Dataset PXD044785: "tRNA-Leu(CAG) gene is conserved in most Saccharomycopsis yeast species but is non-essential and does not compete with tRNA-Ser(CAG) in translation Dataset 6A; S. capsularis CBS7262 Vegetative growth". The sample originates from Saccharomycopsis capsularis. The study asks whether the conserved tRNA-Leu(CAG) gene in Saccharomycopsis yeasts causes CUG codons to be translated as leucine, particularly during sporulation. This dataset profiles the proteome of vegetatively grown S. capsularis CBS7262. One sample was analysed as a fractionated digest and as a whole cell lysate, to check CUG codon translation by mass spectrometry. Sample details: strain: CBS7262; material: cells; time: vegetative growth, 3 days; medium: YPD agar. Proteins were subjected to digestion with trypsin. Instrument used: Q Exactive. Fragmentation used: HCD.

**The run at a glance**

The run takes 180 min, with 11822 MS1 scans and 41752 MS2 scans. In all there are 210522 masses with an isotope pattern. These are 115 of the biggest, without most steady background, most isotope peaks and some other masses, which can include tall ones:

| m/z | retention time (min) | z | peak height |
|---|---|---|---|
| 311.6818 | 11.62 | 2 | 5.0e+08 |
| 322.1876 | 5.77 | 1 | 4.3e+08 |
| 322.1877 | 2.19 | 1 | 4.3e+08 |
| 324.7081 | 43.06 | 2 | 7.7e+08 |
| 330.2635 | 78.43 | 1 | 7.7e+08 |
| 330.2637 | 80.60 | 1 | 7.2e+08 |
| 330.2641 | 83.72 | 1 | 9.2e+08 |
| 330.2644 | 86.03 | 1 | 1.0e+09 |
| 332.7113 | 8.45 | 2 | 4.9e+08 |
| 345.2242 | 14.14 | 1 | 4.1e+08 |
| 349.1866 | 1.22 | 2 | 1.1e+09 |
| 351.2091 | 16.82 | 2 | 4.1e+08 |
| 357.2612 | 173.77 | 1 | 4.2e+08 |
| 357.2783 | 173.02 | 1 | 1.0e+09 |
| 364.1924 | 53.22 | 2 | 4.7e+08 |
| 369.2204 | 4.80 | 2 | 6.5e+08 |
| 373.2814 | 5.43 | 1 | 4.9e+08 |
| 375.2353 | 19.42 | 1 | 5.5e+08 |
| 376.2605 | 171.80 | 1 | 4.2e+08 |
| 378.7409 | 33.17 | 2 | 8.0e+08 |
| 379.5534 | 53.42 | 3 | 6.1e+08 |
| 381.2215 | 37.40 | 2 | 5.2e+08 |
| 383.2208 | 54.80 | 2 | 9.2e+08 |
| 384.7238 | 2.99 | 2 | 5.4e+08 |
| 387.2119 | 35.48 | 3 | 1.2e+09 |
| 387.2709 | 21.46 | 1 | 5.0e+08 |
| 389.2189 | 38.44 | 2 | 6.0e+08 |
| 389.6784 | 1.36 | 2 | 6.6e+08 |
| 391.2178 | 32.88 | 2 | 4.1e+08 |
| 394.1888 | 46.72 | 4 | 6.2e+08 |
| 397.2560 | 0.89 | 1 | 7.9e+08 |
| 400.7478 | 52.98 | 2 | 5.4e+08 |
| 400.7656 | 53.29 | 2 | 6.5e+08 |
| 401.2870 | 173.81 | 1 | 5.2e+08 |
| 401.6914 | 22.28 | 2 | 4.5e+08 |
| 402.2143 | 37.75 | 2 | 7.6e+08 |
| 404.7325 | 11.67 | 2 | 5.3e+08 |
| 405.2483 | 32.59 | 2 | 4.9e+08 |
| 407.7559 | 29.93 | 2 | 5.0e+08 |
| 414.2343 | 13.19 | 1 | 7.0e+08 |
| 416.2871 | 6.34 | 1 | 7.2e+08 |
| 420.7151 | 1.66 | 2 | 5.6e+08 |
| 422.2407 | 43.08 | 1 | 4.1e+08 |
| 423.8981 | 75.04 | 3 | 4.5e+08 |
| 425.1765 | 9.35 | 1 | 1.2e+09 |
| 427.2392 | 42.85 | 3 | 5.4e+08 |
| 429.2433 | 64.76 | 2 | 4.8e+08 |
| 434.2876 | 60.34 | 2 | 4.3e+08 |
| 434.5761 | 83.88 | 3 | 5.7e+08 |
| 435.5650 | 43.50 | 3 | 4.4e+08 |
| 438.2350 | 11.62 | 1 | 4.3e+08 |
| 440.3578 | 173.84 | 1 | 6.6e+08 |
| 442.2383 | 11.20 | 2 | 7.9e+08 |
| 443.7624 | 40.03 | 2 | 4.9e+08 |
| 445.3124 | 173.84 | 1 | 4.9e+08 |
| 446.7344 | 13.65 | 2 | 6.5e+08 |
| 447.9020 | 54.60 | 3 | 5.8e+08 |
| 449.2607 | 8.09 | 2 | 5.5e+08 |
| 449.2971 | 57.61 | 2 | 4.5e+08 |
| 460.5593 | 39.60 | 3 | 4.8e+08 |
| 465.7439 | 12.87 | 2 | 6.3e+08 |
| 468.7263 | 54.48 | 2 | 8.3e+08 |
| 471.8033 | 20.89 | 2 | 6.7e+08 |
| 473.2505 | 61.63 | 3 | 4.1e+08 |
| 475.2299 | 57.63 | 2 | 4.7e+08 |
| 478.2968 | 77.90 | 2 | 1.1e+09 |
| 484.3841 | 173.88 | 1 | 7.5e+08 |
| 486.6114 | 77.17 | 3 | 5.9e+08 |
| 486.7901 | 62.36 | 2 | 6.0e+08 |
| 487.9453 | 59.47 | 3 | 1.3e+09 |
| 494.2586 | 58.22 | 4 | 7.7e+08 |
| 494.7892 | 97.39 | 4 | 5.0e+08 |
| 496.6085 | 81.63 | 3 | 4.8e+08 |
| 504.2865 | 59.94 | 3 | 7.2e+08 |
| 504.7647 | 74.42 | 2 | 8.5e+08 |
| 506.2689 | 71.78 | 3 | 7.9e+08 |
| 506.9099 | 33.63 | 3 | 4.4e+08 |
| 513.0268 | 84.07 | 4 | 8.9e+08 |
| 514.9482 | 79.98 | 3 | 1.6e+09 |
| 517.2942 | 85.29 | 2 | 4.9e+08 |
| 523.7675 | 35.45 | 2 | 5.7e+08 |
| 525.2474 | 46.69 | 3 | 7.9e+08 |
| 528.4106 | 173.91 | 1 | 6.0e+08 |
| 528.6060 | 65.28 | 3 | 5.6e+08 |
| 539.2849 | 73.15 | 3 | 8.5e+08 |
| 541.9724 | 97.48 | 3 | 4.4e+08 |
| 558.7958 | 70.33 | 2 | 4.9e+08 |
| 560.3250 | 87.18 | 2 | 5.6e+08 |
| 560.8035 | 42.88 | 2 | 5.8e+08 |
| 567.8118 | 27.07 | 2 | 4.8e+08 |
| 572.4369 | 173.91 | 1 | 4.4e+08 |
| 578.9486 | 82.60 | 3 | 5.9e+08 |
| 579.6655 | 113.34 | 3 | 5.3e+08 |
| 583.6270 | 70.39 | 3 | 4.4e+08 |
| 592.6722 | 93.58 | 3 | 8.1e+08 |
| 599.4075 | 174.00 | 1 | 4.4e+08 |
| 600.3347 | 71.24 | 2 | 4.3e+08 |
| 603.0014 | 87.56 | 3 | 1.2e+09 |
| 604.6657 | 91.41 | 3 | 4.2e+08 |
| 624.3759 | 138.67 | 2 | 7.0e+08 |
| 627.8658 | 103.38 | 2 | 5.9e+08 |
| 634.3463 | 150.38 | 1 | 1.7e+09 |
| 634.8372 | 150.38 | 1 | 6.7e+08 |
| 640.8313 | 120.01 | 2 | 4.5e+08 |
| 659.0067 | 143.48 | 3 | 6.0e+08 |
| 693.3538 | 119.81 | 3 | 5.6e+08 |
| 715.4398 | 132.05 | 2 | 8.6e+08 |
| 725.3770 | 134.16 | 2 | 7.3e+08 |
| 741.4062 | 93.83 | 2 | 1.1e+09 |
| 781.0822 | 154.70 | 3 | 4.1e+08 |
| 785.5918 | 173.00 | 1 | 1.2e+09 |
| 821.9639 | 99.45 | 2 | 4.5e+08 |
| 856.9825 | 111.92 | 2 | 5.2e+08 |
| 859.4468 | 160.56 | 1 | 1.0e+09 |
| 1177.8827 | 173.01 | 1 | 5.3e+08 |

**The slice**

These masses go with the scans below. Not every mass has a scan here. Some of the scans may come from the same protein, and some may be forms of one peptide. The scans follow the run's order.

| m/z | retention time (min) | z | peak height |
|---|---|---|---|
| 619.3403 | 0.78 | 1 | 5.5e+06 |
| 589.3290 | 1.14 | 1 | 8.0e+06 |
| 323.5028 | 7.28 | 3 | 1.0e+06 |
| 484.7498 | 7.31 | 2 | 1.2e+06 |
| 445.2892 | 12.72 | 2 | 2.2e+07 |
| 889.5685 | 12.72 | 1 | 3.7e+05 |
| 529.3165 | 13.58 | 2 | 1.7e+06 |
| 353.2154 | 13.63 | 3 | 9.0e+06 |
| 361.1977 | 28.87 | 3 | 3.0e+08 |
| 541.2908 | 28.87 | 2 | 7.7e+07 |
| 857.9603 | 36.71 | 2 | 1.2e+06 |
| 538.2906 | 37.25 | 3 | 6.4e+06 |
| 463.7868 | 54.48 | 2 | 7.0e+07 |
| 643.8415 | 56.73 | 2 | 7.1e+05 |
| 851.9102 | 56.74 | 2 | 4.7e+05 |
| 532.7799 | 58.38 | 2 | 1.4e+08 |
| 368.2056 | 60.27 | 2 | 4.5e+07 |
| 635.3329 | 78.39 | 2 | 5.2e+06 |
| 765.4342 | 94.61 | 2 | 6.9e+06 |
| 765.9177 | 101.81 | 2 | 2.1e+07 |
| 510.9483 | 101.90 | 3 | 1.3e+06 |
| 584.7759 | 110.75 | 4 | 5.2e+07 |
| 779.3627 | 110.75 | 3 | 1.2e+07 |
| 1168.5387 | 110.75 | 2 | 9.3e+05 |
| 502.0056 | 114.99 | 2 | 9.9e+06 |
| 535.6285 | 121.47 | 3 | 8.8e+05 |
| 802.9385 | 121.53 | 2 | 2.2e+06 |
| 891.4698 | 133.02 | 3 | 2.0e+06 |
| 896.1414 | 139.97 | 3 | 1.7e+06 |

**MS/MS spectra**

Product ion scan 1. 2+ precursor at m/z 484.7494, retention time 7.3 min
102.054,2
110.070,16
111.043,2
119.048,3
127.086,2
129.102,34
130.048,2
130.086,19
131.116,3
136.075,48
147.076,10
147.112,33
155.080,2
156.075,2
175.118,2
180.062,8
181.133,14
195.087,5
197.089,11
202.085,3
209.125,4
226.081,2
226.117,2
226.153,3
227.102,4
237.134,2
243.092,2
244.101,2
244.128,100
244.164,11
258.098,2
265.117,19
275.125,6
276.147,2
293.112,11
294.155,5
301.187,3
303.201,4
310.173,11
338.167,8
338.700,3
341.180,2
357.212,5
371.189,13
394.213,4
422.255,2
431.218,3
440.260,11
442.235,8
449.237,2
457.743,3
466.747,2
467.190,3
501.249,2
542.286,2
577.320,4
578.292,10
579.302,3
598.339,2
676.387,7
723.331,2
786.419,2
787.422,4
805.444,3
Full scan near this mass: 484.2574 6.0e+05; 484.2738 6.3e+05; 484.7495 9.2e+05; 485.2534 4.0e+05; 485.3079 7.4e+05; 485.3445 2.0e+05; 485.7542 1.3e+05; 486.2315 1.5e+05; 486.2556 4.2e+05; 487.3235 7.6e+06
Possible peptides:
- YEVHHGVK (0.99)
From: Chaperone ATPase (DASC09_034510, A0AAV5QNC4, Saccharomycopsis crataegensis)
Peak labels: 147.11 [y(1)] | 303.20 [y(3)] | 440.26 [y(4)] | 577.32 [y(5)] | 676.39 [y(6)] | 338.70 [y(6)^2] | 293.11 [b(2)] | 129.10 [y(1)-18] | 130.09 [y(1)-17] | 787.42 [y(7)-18] | 394.21 [y(7)-18^2] | 265.12 [a(2)] | 294.16 [internal HGV] | 102.05 [imm(E)] | 110.07 [imm(H)] | 136.08 [imm(Y)]

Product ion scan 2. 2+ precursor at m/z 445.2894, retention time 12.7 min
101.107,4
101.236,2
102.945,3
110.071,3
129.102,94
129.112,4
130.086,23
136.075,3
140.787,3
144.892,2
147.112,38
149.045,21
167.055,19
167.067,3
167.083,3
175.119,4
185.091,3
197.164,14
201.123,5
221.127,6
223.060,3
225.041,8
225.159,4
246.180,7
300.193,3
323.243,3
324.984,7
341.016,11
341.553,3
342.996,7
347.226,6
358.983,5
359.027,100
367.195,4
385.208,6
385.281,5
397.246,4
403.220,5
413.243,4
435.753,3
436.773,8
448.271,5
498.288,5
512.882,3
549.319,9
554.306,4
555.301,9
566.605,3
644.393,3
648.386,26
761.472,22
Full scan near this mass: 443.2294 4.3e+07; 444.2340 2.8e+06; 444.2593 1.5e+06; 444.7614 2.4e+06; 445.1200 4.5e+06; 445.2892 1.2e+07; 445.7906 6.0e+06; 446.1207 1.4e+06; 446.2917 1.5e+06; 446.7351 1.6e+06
Possible peptides:
- KLVTTTVK (0.99)
From: Snd3 protein (DASC09_029910, A0AAV5QLU8, Saccharomycopsis crataegensis)
Peak labels: 147.11 [y(1)] | 246.18 [y(2)] | 347.23 [y(3)] | 448.27 [y(4)] | 549.32 [y(5)] | 648.39 [y(6)] | 761.47 [y(7)] | 644.39 [b(6)] | 129.10 [y(1)-18] | 130.09 [y(1)-17] | 225.16 [b(2)-17] | 323.24 [b(3)-18] | 101.11 [a(1)] | 436.77 [prec-17^2]

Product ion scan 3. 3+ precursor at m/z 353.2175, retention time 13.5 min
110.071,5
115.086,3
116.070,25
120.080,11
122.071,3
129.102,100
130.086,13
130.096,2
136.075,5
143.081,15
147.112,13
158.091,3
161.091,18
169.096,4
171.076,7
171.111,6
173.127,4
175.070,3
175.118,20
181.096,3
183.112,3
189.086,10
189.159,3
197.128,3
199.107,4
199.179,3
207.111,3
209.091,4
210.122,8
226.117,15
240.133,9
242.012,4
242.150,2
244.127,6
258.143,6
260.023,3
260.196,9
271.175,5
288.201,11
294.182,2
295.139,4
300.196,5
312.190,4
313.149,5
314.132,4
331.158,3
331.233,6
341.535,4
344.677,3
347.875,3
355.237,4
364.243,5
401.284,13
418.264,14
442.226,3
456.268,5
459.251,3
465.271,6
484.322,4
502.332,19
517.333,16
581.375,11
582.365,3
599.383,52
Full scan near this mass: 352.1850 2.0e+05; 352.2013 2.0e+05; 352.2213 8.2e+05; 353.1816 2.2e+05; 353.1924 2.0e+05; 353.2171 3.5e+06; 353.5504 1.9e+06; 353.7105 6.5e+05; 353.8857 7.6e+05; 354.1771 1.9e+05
Possible peptides:
- KSDKPTLIR (0.99)
From: Transketolase (DASC09_018820, A0AAV5QIC9, Saccharomycopsis crataegensis)
Peak labels: 175.12 [y(1)] | 288.20 [y(2)] | 401.28 [y(3)] | 502.33 [y(4)] | 599.38 [y(5)] | 300.20 [y(5)^2] | 364.24 [y(6)^2] | 465.27 [y(8)^2] | 331.16 [b(3)] | 459.25 [b(4)] | 158.09 [y(1)-17] | 271.18 [y(2)-17] | 484.32 [y(4)-18] | 581.38 [y(5)-18] | 355.24 [y(6)-18^2] | 456.27 [y(8)-18^2] | 199.11 [b(2)-17] | 313.15 [b(3)-18] | 314.13 [b(3)-17] | 442.23 [b(4)-17] | 312.19 [internal PTL]

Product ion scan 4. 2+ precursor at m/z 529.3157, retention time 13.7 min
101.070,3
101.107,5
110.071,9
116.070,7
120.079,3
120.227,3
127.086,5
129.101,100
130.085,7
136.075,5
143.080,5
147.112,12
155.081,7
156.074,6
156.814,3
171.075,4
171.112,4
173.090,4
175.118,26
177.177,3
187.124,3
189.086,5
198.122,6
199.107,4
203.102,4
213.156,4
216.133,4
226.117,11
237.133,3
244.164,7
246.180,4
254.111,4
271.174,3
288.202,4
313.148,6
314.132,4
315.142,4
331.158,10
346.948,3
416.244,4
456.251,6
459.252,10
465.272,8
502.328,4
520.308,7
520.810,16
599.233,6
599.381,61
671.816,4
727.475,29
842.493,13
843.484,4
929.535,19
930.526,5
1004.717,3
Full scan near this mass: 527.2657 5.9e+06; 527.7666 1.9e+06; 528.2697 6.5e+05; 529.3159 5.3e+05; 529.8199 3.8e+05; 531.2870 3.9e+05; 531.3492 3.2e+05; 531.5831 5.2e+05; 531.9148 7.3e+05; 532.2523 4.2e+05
Same neutral mass as scan 3, in a different charge state and at about the same time. Recurring here: scan 3's b(3), b(4), y(1), y(2), y(4), y(5) and y(8)^2.
Possible peptides:
- KSDKPTLIR (0.90)
From: Transketolase (DASC09_018820, A0AAV5QIC9, Saccharomycopsis crataegensis)
Peak labels: 175.12 [y(1)] | 288.20 [y(2)] | 502.33 [y(4)] | 599.38 [y(5)] | 727.48 [y(6)] | 842.49 [y(7)] | 929.54 [y(8)] | 465.27 [y(8)^2] | 216.13 [b(2)] | 331.16 [b(3)] | 459.25 [b(4)] | 271.17 [y(2)-17] | 198.12 [b(2)-18] | 199.11 [b(2)-17] | 313.15 [b(3)-18] | 314.13 [b(3)-17] | 101.11 [a(1)] | 520.31 [prec-18^2] | 520.81 [prec-17^2]

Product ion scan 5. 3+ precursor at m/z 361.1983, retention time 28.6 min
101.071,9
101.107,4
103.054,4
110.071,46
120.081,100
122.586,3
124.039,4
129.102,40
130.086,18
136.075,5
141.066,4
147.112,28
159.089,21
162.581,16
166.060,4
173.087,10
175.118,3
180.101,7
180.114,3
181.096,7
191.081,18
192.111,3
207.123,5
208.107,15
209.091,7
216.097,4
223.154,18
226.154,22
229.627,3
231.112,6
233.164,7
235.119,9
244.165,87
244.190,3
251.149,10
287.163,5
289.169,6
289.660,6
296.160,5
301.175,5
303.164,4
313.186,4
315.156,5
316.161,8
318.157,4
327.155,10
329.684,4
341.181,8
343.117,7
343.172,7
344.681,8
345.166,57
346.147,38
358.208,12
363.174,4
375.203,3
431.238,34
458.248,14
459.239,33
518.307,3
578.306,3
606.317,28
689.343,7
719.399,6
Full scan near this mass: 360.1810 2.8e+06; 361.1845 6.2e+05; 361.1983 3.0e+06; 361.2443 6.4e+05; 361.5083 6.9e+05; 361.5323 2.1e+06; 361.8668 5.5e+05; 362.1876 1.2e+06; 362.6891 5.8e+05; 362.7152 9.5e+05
Possible peptides:
- QPHIFTNPK (0.98)
From: RP41 (DASC09_014330, A0AAV5QIY5, Saccharomycopsis crataegensis)
Peak labels: 147.11 [y(1)] | 244.17 [y(2)] | 122.59 [y(2)^2] | 358.21 [y(3)] | 606.32 [y(5)] | 719.40 [y(6)] | 363.17 [b(3)] | 129.10 [y(1)-18] | 130.09 [y(1)-17] | 226.15 [y(2)-18] | 341.18 [y(3)-17] | 208.11 [b(2)-18] | 209.09 [b(2)-17] | 345.17 [b(3)-18] | 346.15 [b(3)-17] | 173.09 [b(3)-18^2] | 458.25 [b(4)-18] | 459.24 [b(4)-17] | 229.63 [b(4)-18^2] | 303.16 [b(5)-18^2] | 101.07 [a(1)] | 207.12 [internal PH-28] | 216.10 [internal TN] | 223.15 [internal HI-28] | 235.12 [internal PH] | 251.15 [internal HI] | 101.11 [imm(K)] | 110.07 [imm(H)] | 120.08 [imm(F)]

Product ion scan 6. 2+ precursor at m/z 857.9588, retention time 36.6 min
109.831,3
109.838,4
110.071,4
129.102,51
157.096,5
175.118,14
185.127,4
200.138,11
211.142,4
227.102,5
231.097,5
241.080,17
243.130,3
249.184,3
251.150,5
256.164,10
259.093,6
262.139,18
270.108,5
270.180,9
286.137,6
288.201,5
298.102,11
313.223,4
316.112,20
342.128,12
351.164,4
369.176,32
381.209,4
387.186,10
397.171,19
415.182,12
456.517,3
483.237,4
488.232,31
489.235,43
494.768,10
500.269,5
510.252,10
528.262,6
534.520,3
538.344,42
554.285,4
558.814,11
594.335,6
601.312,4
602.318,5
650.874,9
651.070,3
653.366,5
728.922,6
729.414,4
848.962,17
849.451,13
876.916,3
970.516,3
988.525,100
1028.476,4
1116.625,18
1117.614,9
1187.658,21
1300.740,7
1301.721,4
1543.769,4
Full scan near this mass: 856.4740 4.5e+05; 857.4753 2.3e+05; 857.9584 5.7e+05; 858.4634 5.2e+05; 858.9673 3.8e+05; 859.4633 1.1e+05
Possible peptides: no reliable match

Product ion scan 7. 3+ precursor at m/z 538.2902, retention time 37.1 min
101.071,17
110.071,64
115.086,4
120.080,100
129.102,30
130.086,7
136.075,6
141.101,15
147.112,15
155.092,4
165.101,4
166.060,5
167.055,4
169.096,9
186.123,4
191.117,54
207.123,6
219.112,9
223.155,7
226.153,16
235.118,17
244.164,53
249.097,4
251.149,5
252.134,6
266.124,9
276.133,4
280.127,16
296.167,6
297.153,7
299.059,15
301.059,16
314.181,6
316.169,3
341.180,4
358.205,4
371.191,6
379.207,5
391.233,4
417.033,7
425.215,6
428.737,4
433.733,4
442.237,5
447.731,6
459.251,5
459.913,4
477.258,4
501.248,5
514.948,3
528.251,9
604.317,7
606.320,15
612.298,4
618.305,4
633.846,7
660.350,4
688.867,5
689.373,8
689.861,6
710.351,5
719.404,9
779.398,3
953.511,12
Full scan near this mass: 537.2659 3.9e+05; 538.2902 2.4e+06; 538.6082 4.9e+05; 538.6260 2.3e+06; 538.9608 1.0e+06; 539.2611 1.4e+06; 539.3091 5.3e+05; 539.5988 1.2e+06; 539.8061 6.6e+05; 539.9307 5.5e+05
Compared with scan 5, this peptide measures about 531.28 Da heavier. The peaks in common include scan 5's y(1), y(2), y(3), y(5) and y(6).
Possible peptides:
- AFQK[+57.0215]QPHIFTNPK (0.75)
From: RP41 (DASC09_014330, A0AAV5QIY5, Saccharomycopsis crataegensis), if the peptide is right
Peak labels: 147.11 [y(1)] | 244.16 [y(2)] | 358.21 [y(3)] | 459.25 [y(4)] | 606.32 [y(5)] | 719.40 [y(6)] | 428.74 [y(7)^2] | 953.51 [y(8)] | 477.26 [y(8)^2] | 633.85 [y(10)^2] | 219.11 [b(2)] | 660.35 [b(5)] | 379.21 [b(6)^2] | 447.73 [b(7)^2] | 129.10 [y(1)-18] | 130.09 [y(1)-17] | 226.15 [y(2)-18] | 341.18 [y(3)-17] | 442.24 [y(4)-17] | 688.87 [y(11)-18^2] | 689.37 [y(11)-17^2] | 191.12 [a(2)] | 207.12 [internal PH-28] | 223.16 [internal HI-28] | 235.12 [internal PH] | 251.15 [internal HI] | 276.13 [internal FQ] | 314.18 [internal QK[+57.0215]] | 101.07 [imm(Q)] | 110.07 [imm(H)] | 120.08 [imm(F)]

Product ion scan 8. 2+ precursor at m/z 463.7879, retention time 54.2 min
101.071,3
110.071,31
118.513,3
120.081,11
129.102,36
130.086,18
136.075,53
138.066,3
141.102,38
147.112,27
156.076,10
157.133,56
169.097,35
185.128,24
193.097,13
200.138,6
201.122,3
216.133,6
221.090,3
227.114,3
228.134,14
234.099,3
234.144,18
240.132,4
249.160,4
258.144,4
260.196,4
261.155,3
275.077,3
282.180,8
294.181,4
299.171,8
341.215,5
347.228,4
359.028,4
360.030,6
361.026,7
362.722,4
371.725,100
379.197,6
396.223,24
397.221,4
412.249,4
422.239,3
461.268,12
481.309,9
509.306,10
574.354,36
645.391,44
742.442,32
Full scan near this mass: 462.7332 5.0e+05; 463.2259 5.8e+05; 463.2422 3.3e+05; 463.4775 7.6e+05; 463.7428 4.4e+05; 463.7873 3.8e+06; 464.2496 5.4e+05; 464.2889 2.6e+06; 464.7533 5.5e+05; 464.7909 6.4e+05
Possible peptides:
- LAPALNISK (0.99)
From: Ornithine aminotransferase (DASC09_019330, A0AAV5QID6, Saccharomycopsis crataegensis)
Peak labels: 147.11 [y(1)] | 234.14 [y(2)] | 347.23 [y(3)] | 461.27 [y(4)] | 574.35 [y(5)] | 645.39 [y(6)] | 742.44 [y(7)] | 371.73 [y(7)^2] | 185.13 [b(2)] | 282.18 [b(3)] | 129.10 [y(1)-18] | 130.09 [y(1)-17] | 216.13 [y(2)-18] | 362.72 [y(7)-18^2] | 157.13 [a(2)] | 141.10 [internal AP-28] | 169.10 [internal AP] | 200.14 [internal LN-28] | 201.12 [internal IS] | 228.13 [internal LN] | 240.13 [internal APA] | 299.17 [internal ALN] | 341.22 [internal LNI] | 396.22 [internal PALN] | 509.31 [internal PALNI]

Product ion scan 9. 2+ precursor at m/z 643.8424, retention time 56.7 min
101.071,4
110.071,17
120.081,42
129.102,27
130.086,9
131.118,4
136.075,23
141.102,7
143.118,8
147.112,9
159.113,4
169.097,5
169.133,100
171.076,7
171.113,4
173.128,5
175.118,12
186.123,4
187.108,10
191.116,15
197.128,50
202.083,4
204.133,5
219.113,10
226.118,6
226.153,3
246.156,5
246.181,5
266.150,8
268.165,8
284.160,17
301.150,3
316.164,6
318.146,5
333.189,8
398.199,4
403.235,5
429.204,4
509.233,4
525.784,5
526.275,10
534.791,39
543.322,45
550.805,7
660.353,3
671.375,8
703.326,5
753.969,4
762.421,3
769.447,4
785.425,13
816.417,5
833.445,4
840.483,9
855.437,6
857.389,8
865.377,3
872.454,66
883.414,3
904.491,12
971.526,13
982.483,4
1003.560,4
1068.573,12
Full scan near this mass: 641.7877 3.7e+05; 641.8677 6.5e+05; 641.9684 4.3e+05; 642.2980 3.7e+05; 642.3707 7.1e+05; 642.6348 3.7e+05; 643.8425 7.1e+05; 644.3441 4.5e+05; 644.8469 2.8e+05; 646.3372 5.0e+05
Possible peptides:
- FAPVSNQPISAR (0.99)
From: Uncharacterized protein (DASC09_019360, A0AAV5QIV5, Saccharomycopsis crataegensis)
Peak labels: 175.12 [y(1)] | 246.16 [y(2)] | 333.19 [y(3)] | 543.32 [y(5)] | 671.38 [y(6)] | 785.43 [y(7)] | 872.45 [y(8)] | 971.53 [y(9)] | 1068.57 [y(10)] | 534.79 [y(10)^2] | 219.11 [b(2)] | 316.16 [b(3)] | 855.44 [y(8)-17] | 525.78 [y(10)-18^2] | 526.28 [y(10)-17^2] | 191.12 [a(2)] | 141.10 [internal AP-28] | 159.11 [internal VS-28] | 169.10 [internal AP] | 169.13 [internal PV-28] | 187.11 [internal VS] | 197.13 [internal PV] | 202.08 [internal SN] | 226.12 [internal QP] | 266.15 [internal PVS-18] | 268.17 [internal APV] | 284.16 [internal PVS] | 301.15 [internal VSN] | 398.20 [internal PVSN] | 429.20 [internal VSNQ] | 101.07 [imm(Q)] | 120.08 [imm(F)]

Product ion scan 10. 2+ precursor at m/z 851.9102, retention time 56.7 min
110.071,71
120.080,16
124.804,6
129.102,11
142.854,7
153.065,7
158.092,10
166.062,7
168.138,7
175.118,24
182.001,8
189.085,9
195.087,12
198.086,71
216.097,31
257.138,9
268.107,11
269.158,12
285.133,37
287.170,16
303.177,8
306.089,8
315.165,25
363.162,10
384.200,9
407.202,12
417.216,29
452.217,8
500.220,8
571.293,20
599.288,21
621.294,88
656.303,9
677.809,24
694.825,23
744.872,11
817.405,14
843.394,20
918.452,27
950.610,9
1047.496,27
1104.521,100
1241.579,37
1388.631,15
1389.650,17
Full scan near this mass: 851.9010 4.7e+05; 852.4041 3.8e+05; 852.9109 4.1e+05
Possible peptides:
- GSAVFHGETSALENAGR (0.99)
From: Cytosine deaminase (DASC09_062100, A0AAV5QWP1, Saccharomycopsis crataegensis)
Peak labels: 175.12 [y(1)] | 303.18 [y(3)] | 417.22 [y(4)] | 817.41 [y(8)] | 918.45 [y(9)] | 1047.50 [y(10)] | 1104.52 [y(11)] | 1241.58 [y(12)] | 621.29 [y(12)^2] | 1388.63 [y(13)] | 694.83 [y(13)^2] | 216.10 [b(3)] | 315.17 [b(4)] | 599.29 [b(6)] | 656.30 [b(7)] | 158.09 [y(1)-17] | 198.09 [b(3)-18] | 287.17 [a(4)] | 571.29 [a(6)] | 843.39 [prec-17^2] | 189.09 [internal TS] | 195.09 [internal HG] | 257.14 [internal FH-28] | 285.13 [internal FH] | 384.20 [internal VFH] | 110.07 [imm(H)] | 120.08 [imm(F)]

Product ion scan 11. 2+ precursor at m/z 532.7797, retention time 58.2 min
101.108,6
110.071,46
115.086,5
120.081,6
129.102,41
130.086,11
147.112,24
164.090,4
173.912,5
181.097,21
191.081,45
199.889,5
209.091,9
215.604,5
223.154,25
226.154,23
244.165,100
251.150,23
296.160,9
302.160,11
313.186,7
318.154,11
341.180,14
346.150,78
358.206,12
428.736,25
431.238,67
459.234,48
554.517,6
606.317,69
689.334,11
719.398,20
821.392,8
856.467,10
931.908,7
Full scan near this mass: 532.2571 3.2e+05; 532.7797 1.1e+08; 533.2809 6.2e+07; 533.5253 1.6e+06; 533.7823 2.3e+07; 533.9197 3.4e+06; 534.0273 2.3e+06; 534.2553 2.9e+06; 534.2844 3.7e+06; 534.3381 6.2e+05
Relative to scan 5, this peptide measures about 17.03 Da lighter. The peaks in common include that scan's y(1), y(2), y(3), y(5) and y(6). Shifted by that mass: that scan's b(3) to 346.15.
Possible peptides:
- [-17.0265]-QPHIFTNPK (0.99)
From: RP41 (DASC09_014330, A0AAV5QIY5, Saccharomycopsis crataegensis)
Peak labels: 147.11 [y(1)] | 244.17 [y(2)] | 358.21 [y(3)] | 606.32 [y(5)] | 719.40 [y(6)] | 856.47 [y(7)] | 428.74 [y(7)^2] | 209.09 [b(2)] | 346.15 [b(3)] | 459.23 [b(4)] | 821.39 [b(7)] | 129.10 [y(1)-18] | 130.09 [y(1)-17] | 226.15 [y(2)-18] | 341.18 [y(3)-17] | 191.08 [b(2)-18] | 689.33 [b(6)-18] | 181.10 [a(2)] | 318.15 [a(3)] | 431.24 [a(4)] | 223.15 [internal HI-28] | 251.15 [internal HI] | 101.11 [imm(K)] | 110.07 [imm(H)] | 120.08 [imm(F)]

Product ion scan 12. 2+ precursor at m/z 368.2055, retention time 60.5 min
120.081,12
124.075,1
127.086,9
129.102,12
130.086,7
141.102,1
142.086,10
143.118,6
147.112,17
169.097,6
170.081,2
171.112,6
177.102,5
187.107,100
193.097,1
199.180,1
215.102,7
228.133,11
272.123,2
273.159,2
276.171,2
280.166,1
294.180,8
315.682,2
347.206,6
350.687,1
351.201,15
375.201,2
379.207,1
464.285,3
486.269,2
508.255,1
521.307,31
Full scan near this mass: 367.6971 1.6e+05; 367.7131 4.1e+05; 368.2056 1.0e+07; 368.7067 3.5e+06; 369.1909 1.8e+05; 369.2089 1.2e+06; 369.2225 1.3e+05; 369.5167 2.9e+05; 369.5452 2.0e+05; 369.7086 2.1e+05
Possible peptides:
- DVGLGFK (0.95)
From: RP41 (DASC09_014330, A0AAV5QIY5, Saccharomycopsis crataegensis)
Peak labels: 147.11 [y(1)] | 294.18 [y(2)] | 351.20 [y(3)] | 464.29 [y(4)] | 521.31 [y(5)] | 215.10 [b(2)] | 272.12 [b(3)] | 129.10 [y(1)-18] | 130.09 [y(1)-17] | 276.17 [y(2)-18] | 187.11 [a(2)] | 143.12 [internal GL-28] | 171.11 [internal GL] | 228.13 [internal GLG] | 375.20 [internal GLGF] | 120.08 [imm(F)]

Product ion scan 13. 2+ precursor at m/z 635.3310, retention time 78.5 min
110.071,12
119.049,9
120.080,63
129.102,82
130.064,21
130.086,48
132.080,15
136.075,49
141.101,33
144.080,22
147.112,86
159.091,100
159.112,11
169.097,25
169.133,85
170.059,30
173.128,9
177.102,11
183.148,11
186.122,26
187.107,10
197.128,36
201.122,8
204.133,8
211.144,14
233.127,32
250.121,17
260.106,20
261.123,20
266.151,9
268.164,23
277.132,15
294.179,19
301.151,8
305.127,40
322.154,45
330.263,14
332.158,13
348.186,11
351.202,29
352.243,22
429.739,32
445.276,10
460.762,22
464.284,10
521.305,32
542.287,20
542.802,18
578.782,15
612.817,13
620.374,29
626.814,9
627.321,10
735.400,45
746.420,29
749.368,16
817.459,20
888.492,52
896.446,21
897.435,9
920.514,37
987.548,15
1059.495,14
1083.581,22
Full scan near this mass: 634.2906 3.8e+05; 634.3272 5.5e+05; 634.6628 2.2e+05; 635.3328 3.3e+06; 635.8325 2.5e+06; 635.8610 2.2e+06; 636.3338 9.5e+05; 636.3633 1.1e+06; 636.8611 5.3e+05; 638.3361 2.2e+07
Against scan 12, the neutral mass is about 534.25 Da heavier. Recurring here: scan 12's y(1), y(2), y(3), y(4) and y(5). Shifted by that mass: that scan's b(2) to 749.37 (b(5) here).
Possible peptides:
- WYK[+57.0215]DVGLGFK (0.75)
From: RP41 (DASC09_014330, A0AAV5QIY5, Saccharomycopsis crataegensis), if the peptide is right
Peak labels: 147.11 [y(1)] | 294.18 [y(2)] | 351.20 [y(3)] | 464.28 [y(4)] | 521.31 [y(5)] | 620.37 [y(6)] | 735.40 [y(7)] | 920.51 [y(8)] | 460.76 [y(8)^2] | 1083.58 [y(9)] | 542.29 [y(9)^2] | 749.37 [b(5)] | 129.10 [y(1)-18] | 130.09 [y(1)-17] | 322.15 [a(2)] | 626.81 [prec-17^2] | 301.15 [internal K[+57.0215]D] | 120.08 [imm(F)] | 136.08 [imm(Y)] | 159.09 [imm(W)] | 627.32 [prec-17^2 13C]

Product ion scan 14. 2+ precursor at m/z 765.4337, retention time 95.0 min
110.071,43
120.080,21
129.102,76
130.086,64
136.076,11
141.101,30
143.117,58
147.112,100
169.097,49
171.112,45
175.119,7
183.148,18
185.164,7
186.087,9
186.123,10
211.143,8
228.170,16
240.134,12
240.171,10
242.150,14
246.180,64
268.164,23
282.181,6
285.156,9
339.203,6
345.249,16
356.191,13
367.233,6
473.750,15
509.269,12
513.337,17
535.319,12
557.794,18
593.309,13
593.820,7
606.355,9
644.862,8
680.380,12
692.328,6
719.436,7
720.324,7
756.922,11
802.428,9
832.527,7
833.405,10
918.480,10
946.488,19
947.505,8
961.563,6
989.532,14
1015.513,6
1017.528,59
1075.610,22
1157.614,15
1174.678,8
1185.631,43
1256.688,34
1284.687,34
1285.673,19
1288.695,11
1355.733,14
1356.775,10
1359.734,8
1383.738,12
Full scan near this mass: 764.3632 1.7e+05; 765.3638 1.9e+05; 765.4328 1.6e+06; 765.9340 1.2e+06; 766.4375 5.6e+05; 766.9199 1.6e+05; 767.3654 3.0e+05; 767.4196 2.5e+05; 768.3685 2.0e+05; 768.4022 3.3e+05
Possible peptides: no reliable match

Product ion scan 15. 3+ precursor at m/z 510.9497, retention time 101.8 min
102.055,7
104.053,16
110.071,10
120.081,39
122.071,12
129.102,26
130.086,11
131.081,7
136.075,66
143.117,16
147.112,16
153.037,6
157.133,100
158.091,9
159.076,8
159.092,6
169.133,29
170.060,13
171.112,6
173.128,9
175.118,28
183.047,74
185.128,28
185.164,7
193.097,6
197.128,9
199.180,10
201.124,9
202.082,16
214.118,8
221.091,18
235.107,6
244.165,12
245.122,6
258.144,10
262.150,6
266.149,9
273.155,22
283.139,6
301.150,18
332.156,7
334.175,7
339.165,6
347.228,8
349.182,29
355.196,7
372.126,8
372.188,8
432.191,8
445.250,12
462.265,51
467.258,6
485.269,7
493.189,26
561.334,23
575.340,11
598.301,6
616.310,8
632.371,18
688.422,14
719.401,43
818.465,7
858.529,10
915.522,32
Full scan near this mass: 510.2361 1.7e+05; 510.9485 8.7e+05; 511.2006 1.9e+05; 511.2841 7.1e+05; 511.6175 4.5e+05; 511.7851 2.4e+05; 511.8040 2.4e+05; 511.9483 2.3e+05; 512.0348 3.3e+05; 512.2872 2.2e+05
Possible peptides:
- AISGGVMPVSAVLSSR (0.99)
From: Ornithine aminotransferase (DASC09_019330, A0AAV5QID6, Saccharomycopsis crataegensis)
Peak labels: 175.12 [y(1)] | 262.15 [y(2)] | 349.18 [y(3)] | 462.27 [y(4)] | 561.33 [y(5)] | 632.37 [y(6)] | 719.40 [y(7)] | 818.47 [y(8)] | 915.52 [y(9)] | 185.13 [b(2)] | 485.27 [b(6)] | 616.31 [b(7)] | 158.09 [y(1)-17] | 245.12 [y(2)-17] | 332.16 [y(3)-17] | 467.26 [b(6)-18] | 598.30 [b(7)-18] | 157.13 [a(2)] | 244.17 [a(3)] | 131.08 [internal SA-28] | 143.12 [internal AV-28] | 159.08 [internal SA] | 169.13 [internal PV-28] | 171.11 [internal AV] | 173.13 [internal IS-28] | 197.13 [internal PV] | 201.12 [internal IS] | 202.08 [internal SGG] | 214.12 [internal GGV] | 258.14 [internal ISG] | 301.15 [internal SGGV] | 355.20 [internal PVSA] | 104.05 [imm(M)]

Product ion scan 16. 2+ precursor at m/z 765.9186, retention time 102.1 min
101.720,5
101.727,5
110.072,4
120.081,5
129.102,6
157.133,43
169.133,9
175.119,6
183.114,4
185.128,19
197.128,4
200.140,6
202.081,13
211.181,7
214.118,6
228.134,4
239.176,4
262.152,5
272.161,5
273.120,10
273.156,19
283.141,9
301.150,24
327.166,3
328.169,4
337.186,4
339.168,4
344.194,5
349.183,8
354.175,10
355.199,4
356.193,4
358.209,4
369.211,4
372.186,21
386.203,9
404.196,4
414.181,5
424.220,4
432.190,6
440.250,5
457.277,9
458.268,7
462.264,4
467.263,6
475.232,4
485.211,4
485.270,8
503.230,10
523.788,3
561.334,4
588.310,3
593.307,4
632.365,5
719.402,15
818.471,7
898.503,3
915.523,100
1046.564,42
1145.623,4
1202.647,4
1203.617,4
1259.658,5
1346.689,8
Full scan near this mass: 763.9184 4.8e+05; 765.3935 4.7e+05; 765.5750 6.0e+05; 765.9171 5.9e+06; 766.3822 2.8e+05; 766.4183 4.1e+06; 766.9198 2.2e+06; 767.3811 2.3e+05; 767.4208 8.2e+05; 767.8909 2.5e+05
The same neutral mass as scan 15, at another charge and at about the same time. The peaks in common include scan 15's y(2), y(3), y(4), y(5), y(6), y(7), y(8) and y(9).
Possible peptides:
- AISGGVMPVSAVLSSR (0.99)
From: Ornithine aminotransferase (DASC09_019330, A0AAV5QID6, Saccharomycopsis crataegensis)
Peak labels: 175.12 [y(1)] | 262.15 [y(2)] | 349.18 [y(3)] | 462.26 [y(4)] | 561.33 [y(5)] | 632.37 [y(6)] | 719.40 [y(7)] | 818.47 [y(8)] | 915.52 [y(9)] | 458.27 [y(9)^2] | 1046.56 [y(10)] | 523.79 [y(10)^2] | 1145.62 [y(11)] | 1202.65 [y(12)] | 1259.66 [y(13)] | 1346.69 [y(14)] | 185.13 [b(2)] | 272.16 [b(3)] | 386.20 [b(5)] | 485.27 [b(6)] | 898.50 [y(9)-17] | 593.31 [y(12)-17^2] | 467.26 [b(6)-18] | 157.13 [a(2)] | 358.21 [a(5)] | 457.28 [a(6)] | 169.13 [internal PV-28] | 197.13 [internal PV] | 202.08 [internal SGG] | 214.12 [internal GGV] | 301.15 [internal SGGV] | 328.17 [internal VMP] | 355.20 [internal PVSA]

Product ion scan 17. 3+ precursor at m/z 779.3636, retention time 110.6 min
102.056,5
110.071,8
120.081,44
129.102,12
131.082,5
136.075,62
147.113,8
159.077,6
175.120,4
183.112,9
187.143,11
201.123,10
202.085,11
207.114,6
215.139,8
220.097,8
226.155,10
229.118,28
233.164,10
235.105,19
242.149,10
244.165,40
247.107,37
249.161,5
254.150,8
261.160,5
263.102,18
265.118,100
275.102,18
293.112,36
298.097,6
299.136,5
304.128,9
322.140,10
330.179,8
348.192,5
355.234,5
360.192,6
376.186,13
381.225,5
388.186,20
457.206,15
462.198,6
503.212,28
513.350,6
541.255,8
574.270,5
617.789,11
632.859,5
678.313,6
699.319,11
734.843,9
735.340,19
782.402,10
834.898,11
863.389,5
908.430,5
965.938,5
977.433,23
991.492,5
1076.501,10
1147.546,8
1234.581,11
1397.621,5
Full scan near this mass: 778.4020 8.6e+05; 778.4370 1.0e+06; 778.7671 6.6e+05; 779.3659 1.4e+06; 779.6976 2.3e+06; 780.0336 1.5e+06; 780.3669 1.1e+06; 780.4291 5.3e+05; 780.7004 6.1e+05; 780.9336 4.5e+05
Possible peptides:
- EYLDFLSAYSAVNQGHC[+57.0215]HPK (0.99)
From: Ornithine aminotransferase (DASC09_019330, A0AAV5QID6, Saccharomycopsis crataegensis)
Peak labels: 147.11 [y(1)] | 244.17 [y(2)] | 381.23 [y(3)] | 541.26 [y(4)] | 678.31 [y(5)] | 735.34 [y(6)] | 863.39 [y(7)] | 977.43 [y(8)] | 1076.50 [y(9)] | 1147.55 [y(10)] | 574.27 [y(10)^2] | 1234.58 [y(11)] | 617.79 [y(11)^2] | 1397.62 [y(12)] | 699.32 [y(12)^2] | 734.84 [y(13)^2] | 834.90 [y(15)^2] | 908.43 [y(16)^2] | 965.94 [y(17)^2] | 293.11 [b(2)] | 129.10 [y(1)-18] | 226.16 [y(2)-18] | 275.10 [b(2)-18] | 388.19 [b(3)-18] | 503.21 [b(4)-18] | 102.06 [a(1)] | 265.12 [a(2)] | 131.08 [internal SA-28] | 159.08 [internal SA] | 183.11 [internal LS-18] | 201.12 [internal LS] | 207.11 [internal AY-28] | 229.12 [internal LD] | 233.16 [internal FL-28] | 235.11 [internal AY] | 261.16 [internal FL] | 263.10 [internal DF] | 298.10 [internal HC[+57.0215]] | 304.13 [internal SAY-18] | 322.14 [internal SAY] | 330.18 [internal FLS-18] | 348.19 [internal FLS] | 376.19 [internal LDF] | 110.07 [imm(H)] | 120.08 [imm(F)] | 136.08 [imm(Y)]

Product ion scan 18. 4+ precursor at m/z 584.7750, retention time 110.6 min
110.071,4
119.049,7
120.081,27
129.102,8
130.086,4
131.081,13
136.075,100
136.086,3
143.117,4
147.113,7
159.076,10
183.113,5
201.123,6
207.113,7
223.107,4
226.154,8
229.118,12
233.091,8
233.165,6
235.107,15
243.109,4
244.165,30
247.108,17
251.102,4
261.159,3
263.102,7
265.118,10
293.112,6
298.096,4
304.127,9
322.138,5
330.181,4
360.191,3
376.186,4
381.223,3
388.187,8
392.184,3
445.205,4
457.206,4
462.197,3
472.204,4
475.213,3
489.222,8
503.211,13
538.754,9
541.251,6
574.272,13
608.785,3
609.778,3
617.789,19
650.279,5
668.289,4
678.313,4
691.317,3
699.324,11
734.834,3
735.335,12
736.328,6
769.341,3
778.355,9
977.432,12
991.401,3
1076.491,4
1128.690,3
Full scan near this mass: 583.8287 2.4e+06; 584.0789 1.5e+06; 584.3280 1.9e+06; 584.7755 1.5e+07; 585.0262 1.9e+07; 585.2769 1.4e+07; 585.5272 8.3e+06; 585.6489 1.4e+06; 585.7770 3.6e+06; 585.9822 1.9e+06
The same neutral mass as scan 17, at another charge and at about the same time. The peaks in common include that scan's y(5), y(6), y(8), y(9), y(10)^2, y(11)^2, y(12)^2 and y(13)^2.
Possible peptides:
- EYLDFLSAYSAVNQGHC[+57.0215]HPK (0.99)
From: Ornithine aminotransferase (DASC09_019330, A0AAV5QID6, Saccharomycopsis crataegensis)
Peak labels: 147.11 [y(1)] | 244.17 [y(2)] | 381.22 [y(3)] | 541.25 [y(4)] | 678.31 [y(5)] | 735.34 [y(6)] | 977.43 [y(8)] | 489.22 [y(8)^2] | 1076.49 [y(9)] | 538.75 [y(9)^2] | 574.27 [y(10)^2] | 617.79 [y(11)^2] | 699.32 [y(12)^2] | 734.83 [y(13)^2] | 778.36 [y(14)^2] | 293.11 [b(2)] | 668.29 [b(5)] | 129.10 [y(1)-18] | 130.09 [y(1)-17] | 226.15 [y(2)-18] | 608.79 [y(11)-18^2] | 769.34 [y(14)-18^2] | 388.19 [b(3)-18] | 503.21 [b(4)-18] | 650.28 [b(5)-18] | 265.12 [a(2)] | 131.08 [internal SA-28] | 159.08 [internal SA] | 183.11 [internal LS-18] | 201.12 [internal LS] | 207.11 [internal AY-28] | 223.11 [internal YS-28] | 229.12 [internal LD] | 233.09 [internal YS-18] | 233.17 [internal FL-28] | 235.11 [internal AY] | 243.11 [internal NQ] | 251.10 [internal YS] | 261.16 [internal FL] | 263.10 [internal DF] | 298.10 [internal HC[+57.0215]] | 304.13 [internal SAY-18] | 322.14 [internal SAY] | 376.19 [internal LDF] | 110.07 [imm(H)] | 120.08 [imm(F)] | 136.08 [imm(Y)]

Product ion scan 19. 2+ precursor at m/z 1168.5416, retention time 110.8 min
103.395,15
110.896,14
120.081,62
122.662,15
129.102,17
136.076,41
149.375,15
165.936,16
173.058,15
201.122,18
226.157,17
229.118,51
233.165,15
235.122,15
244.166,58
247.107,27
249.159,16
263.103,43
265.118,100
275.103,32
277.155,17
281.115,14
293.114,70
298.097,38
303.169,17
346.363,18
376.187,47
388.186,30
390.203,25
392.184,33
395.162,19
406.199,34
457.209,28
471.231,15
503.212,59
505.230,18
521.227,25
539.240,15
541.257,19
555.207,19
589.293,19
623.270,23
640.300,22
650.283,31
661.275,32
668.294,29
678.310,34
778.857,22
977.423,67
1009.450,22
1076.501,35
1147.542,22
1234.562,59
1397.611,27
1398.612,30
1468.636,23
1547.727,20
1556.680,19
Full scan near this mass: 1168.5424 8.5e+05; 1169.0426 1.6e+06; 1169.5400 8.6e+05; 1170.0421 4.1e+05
The same neutral mass as scan 17, in a different charge state and at about the same time. Recurring here: that scan's y(2), y(4), y(5), y(8), y(9), y(10), y(11) and y(12).
Possible peptides:
- EYLDFLSAYSAVNQGHC[+57.0215]HPK (0.99)
From: Ornithine aminotransferase (DASC09_019330, A0AAV5QID6, Saccharomycopsis crataegensis)
Peak labels: 244.17 [y(2)] | 541.26 [y(4)] | 678.31 [y(5)] | 977.42 [y(8)] | 1076.50 [y(9)] | 1147.54 [y(10)] | 1234.56 [y(11)] | 1397.61 [y(12)] | 293.11 [b(2)] | 406.20 [b(3)] | 521.23 [b(4)] | 668.29 [b(5)] | 129.10 [y(1)-18] | 226.16 [y(2)-18] | 661.28 [y(5)-17] | 275.10 [b(2)-18] | 388.19 [b(3)-18] | 503.21 [b(4)-18] | 650.28 [b(5)-18] | 265.12 [a(2)] | 640.30 [a(5)] | 201.12 [internal LS] | 229.12 [internal LD] | 249.16 [internal YL-28] | 263.10 [internal DF] | 277.16 [internal YL] | 298.10 [internal HC[+57.0215]] | 376.19 [internal LDF] | 392.18 [internal YLD] | 120.08 [imm(F)] | 136.08 [imm(Y)] | 1398.61 [y(12) 13C]

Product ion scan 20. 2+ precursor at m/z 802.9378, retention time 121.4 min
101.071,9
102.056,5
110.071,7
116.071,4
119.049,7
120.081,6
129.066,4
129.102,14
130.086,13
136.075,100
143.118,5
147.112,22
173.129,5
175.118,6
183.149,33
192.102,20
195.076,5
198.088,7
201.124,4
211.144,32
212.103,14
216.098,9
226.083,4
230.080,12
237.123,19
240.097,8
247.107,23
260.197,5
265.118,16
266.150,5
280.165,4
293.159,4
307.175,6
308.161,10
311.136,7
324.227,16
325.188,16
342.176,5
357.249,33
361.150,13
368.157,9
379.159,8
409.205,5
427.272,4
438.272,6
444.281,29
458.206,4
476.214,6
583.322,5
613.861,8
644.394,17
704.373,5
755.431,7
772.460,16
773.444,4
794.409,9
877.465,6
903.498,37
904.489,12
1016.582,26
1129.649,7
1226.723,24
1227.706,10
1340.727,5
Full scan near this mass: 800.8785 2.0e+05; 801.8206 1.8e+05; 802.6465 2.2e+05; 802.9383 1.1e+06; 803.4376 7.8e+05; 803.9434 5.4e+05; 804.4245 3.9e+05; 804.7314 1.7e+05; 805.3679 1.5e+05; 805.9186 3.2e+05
Possible peptides:
- YTNPLLMQSLSPLK (0.99)
From: Snd3 protein (DASC09_029910, A0AAV5QLU8, Saccharomycopsis crataegensis)
Peak labels: 147.11 [y(1)] | 260.20 [y(2)] | 357.25 [y(3)] | 444.28 [y(4)] | 644.39 [y(6)] | 772.46 [y(7)] | 903.50 [y(8)] | 1016.58 [y(9)] | 1129.65 [y(10)] | 1226.72 [y(11)] | 613.86 [y(11)^2] | 265.12 [b(2)] | 379.16 [b(3)] | 476.21 [b(4)] | 129.10 [y(1)-18] | 130.09 [y(1)-17] | 755.43 [y(7)-17] | 247.11 [b(2)-18] | 361.15 [b(3)-18] | 458.21 [b(4)-18] | 237.12 [a(2)] | 173.13 [internal SL-28] | 183.15 [internal PL-28] | 198.09 [internal TN-18] | 201.12 [internal SL] | 211.14 [internal PL] | 212.10 [internal NP] | 216.10 [internal TN] | 324.23 [internal PLL] | 325.19 [internal NPL] | 438.27 [internal NPLL] | 583.32 [internal PLLMQ] | 101.07 [imm(Q)] | 136.08 [imm(Y)]

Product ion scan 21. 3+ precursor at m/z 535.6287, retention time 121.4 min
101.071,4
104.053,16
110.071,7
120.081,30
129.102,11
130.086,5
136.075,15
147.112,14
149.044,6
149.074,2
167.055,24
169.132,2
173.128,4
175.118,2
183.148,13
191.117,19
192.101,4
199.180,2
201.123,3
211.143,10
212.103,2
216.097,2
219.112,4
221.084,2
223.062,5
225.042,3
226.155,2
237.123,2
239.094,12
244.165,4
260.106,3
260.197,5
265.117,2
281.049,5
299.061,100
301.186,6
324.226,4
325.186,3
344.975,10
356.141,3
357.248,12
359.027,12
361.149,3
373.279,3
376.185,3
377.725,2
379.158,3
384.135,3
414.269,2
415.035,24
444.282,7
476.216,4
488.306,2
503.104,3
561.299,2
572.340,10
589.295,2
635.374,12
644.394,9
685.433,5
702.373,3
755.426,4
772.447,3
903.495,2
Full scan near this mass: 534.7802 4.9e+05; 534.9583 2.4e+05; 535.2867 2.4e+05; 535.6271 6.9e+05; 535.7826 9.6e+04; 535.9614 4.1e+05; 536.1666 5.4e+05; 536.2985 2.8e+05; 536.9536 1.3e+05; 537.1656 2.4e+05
Same neutral mass as scan 20, in a different charge state and at about the same time. Recurring here: scan 20's b(4), y(1), y(2), y(3), y(4), y(6), y(7) and y(8).
Possible peptides:
- YTNPLLMQSLSPLK (0.99)
From: Snd3 protein (DASC09_029910, A0AAV5QLU8, Saccharomycopsis crataegensis)
Peak labels: 147.11 [y(1)] | 260.20 [y(2)] | 357.25 [y(3)] | 444.28 [y(4)] | 644.39 [y(6)] | 772.45 [y(7)] | 903.50 [y(8)] | 265.12 [b(2)] | 379.16 [b(3)] | 476.22 [b(4)] | 589.30 [b(5)] | 702.37 [b(6)] | 129.10 [y(1)-18] | 130.09 [y(1)-17] | 755.43 [y(7)-17] | 377.73 [y(7)-18^2] | 361.15 [b(3)-18] | 237.12 [a(2)] | 561.30 [a(5)] | 324.23 [internal PLL] | 325.19 [internal NPL] | 101.07 [imm(Q)] | 104.05 [imm(M)] | 136.08 [imm(Y)]

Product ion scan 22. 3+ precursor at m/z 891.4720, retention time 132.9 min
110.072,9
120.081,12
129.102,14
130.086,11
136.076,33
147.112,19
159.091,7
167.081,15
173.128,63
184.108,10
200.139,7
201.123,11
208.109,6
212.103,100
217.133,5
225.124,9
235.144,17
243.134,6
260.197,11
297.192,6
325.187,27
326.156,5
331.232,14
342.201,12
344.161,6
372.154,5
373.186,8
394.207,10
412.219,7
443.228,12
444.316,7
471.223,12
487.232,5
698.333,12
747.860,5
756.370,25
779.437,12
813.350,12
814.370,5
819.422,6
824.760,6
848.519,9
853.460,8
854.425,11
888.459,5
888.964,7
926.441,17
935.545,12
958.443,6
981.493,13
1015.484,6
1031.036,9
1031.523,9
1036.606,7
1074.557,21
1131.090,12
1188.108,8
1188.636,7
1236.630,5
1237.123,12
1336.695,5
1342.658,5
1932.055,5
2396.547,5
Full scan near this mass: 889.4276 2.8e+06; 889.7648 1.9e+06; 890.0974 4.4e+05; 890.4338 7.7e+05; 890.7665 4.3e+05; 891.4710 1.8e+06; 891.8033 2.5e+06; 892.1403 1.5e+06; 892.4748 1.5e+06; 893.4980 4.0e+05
Possible peptides:
- SIPNLSVWRPADGNETSAAYLVALK (0.98)
From: Transketolase (DASC09_018820, A0AAV5QIC9, Saccharomycopsis crataegensis)
Peak labels: 147.11 [y(1)] | 260.20 [y(2)] | 331.23 [y(3)] | 848.52 [y(8)] | 935.55 [y(9)] | 1036.61 [y(10)] | 888.46 [y(17)^2] | 981.49 [y(18)^2] | 1031.04 [y(19)^2] | 1074.56 [y(20)^2] | 1131.09 [y(21)^2] | 1188.11 [y(22)^2] | 1236.63 [y(23)^2] | 824.76 [y(23)^3] | 201.12 [b(2)] | 412.22 [b(4)] | 1336.70 [b(12)] | 129.10 [y(1)-18] | 130.09 [y(1)-17] | 394.21 [b(4)-18] | 173.13 [a(2)] | 325.19 [internal IPN] | 373.19 [internal SVW] | 136.08 [imm(Y)] | 159.09 [imm(W)] | 888.96 [y(17)^2 13C] | 1237.12 [y(23)^2 13C]

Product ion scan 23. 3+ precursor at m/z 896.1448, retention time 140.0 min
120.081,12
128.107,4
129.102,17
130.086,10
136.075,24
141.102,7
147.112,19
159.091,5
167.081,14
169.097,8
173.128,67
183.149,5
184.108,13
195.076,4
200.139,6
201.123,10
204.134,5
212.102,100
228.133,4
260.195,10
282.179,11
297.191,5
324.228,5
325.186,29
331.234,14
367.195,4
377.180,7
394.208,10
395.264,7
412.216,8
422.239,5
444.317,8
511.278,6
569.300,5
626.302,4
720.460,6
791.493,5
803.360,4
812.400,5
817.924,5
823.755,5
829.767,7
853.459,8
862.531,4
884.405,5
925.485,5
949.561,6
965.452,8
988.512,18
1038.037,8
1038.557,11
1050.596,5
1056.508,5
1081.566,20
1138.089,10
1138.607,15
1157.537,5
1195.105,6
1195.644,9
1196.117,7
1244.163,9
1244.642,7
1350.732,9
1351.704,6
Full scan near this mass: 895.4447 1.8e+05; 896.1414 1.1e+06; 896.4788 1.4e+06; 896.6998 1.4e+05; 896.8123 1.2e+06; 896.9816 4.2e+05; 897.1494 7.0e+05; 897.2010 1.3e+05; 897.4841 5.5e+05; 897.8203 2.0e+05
Possible peptides: no peptide assigned

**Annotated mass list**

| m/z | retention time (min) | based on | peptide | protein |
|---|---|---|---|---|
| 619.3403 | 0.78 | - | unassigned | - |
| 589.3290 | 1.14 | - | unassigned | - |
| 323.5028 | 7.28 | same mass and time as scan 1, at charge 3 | YEVHHGVK | Chaperone ATPase (A0AAV5QNC4) |
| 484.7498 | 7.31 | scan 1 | YEVHHGVK | Chaperone ATPase (A0AAV5QNC4) |
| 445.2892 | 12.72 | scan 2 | KLVTTTVK | Snd3 protein (A0AAV5QLU8) |
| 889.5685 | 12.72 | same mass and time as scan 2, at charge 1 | KLVTTTVK | Snd3 protein (A0AAV5QLU8) |
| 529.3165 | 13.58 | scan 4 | KSDKPTLIR | Transketolase (A0AAV5QIC9) |
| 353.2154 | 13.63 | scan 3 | KSDKPTLIR | Transketolase (A0AAV5QIC9) |
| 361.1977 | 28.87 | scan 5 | QPHIFTNPK | RP41 (A0AAV5QIY5) |
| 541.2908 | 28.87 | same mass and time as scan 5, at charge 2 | QPHIFTNPK | RP41 (A0AAV5QIY5) |
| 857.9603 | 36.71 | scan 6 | unassigned | - |
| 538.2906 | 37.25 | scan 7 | AFQK[+57.0215]QPHIFTNPK (uncertain) | RP41 (A0AAV5QIY5), if the peptide is right |
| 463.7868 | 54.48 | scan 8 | LAPALNISK | Ornithine aminotransferase (A0AAV5QID6) |
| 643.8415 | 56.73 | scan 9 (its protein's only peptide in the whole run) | FAPVSNQPISAR | Uncharacterized protein (A0AAV5QIV5) (rests on one peptide) |
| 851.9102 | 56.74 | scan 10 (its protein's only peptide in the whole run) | GSAVFHGETSALENAGR | Cytosine deaminase (A0AAV5QWP1) (rests on one peptide) |
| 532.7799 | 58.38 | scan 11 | [-17.0265]-QPHIFTNPK | RP41 (A0AAV5QIY5) |
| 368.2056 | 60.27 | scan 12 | DVGLGFK | RP41 (A0AAV5QIY5) |
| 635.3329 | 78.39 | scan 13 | WYK[+57.0215]DVGLGFK (uncertain) | RP41 (A0AAV5QIY5), if the peptide is right |
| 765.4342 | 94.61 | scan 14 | unassigned | - |
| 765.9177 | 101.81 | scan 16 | AISGGVMPVSAVLSSR | Ornithine aminotransferase (A0AAV5QID6) |
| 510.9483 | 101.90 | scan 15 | AISGGVMPVSAVLSSR | Ornithine aminotransferase (A0AAV5QID6) |
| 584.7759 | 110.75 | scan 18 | EYLDFLSAYSAVNQGHC[+57.0215]HPK | Ornithine aminotransferase (A0AAV5QID6) |
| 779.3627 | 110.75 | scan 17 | EYLDFLSAYSAVNQGHC[+57.0215]HPK | Ornithine aminotransferase (A0AAV5QID6) |
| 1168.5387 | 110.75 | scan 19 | EYLDFLSAYSAVNQGHC[+57.0215]HPK | Ornithine aminotransferase (A0AAV5QID6) |
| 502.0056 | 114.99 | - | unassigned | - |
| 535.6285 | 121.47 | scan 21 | YTNPLLMQSLSPLK | Snd3 protein (A0AAV5QLU8) |
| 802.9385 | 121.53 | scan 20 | YTNPLLMQSLSPLK | Snd3 protein (A0AAV5QLU8) |
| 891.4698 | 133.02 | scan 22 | SIPNLSVWRPADGNETSAAYLVALK | Transketolase (A0AAV5QIC9) |
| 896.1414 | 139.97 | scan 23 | unassigned | - |

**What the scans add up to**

- Scans 2, 20 and 21: 2 peptides of Snd3 protein (DASC09_029910, A0AAV5QLU8, Saccharomycopsis crataegensis). These scans cover residues 110-117 and 147-160 of its 219 residues.
- Scans 3, 4 and 22: 2 peptides of Transketolase (DASC09_018820, A0AAV5QIC9, Saccharomycopsis crataegensis). These scans cover residues 233-241 and 487-511 of its 675 residues.
- Scans 5, 11 and 12: 2 peptides of RP41 (DASC09_014330, A0AAV5QIY5, Saccharomycopsis crataegensis). These scans cover residues 16-24 and 37-43 of its 156 residues. Scans 7 and 13 may belong here too.
- Scans 8, 15, 16, 17, 18 and 19: 3 peptides of Ornithine aminotransferase (DASC09_019330, A0AAV5QID6, Saccharomycopsis crataegensis). These scans cover residues 47-66, 275-290 and 401-409 of its 435 residues.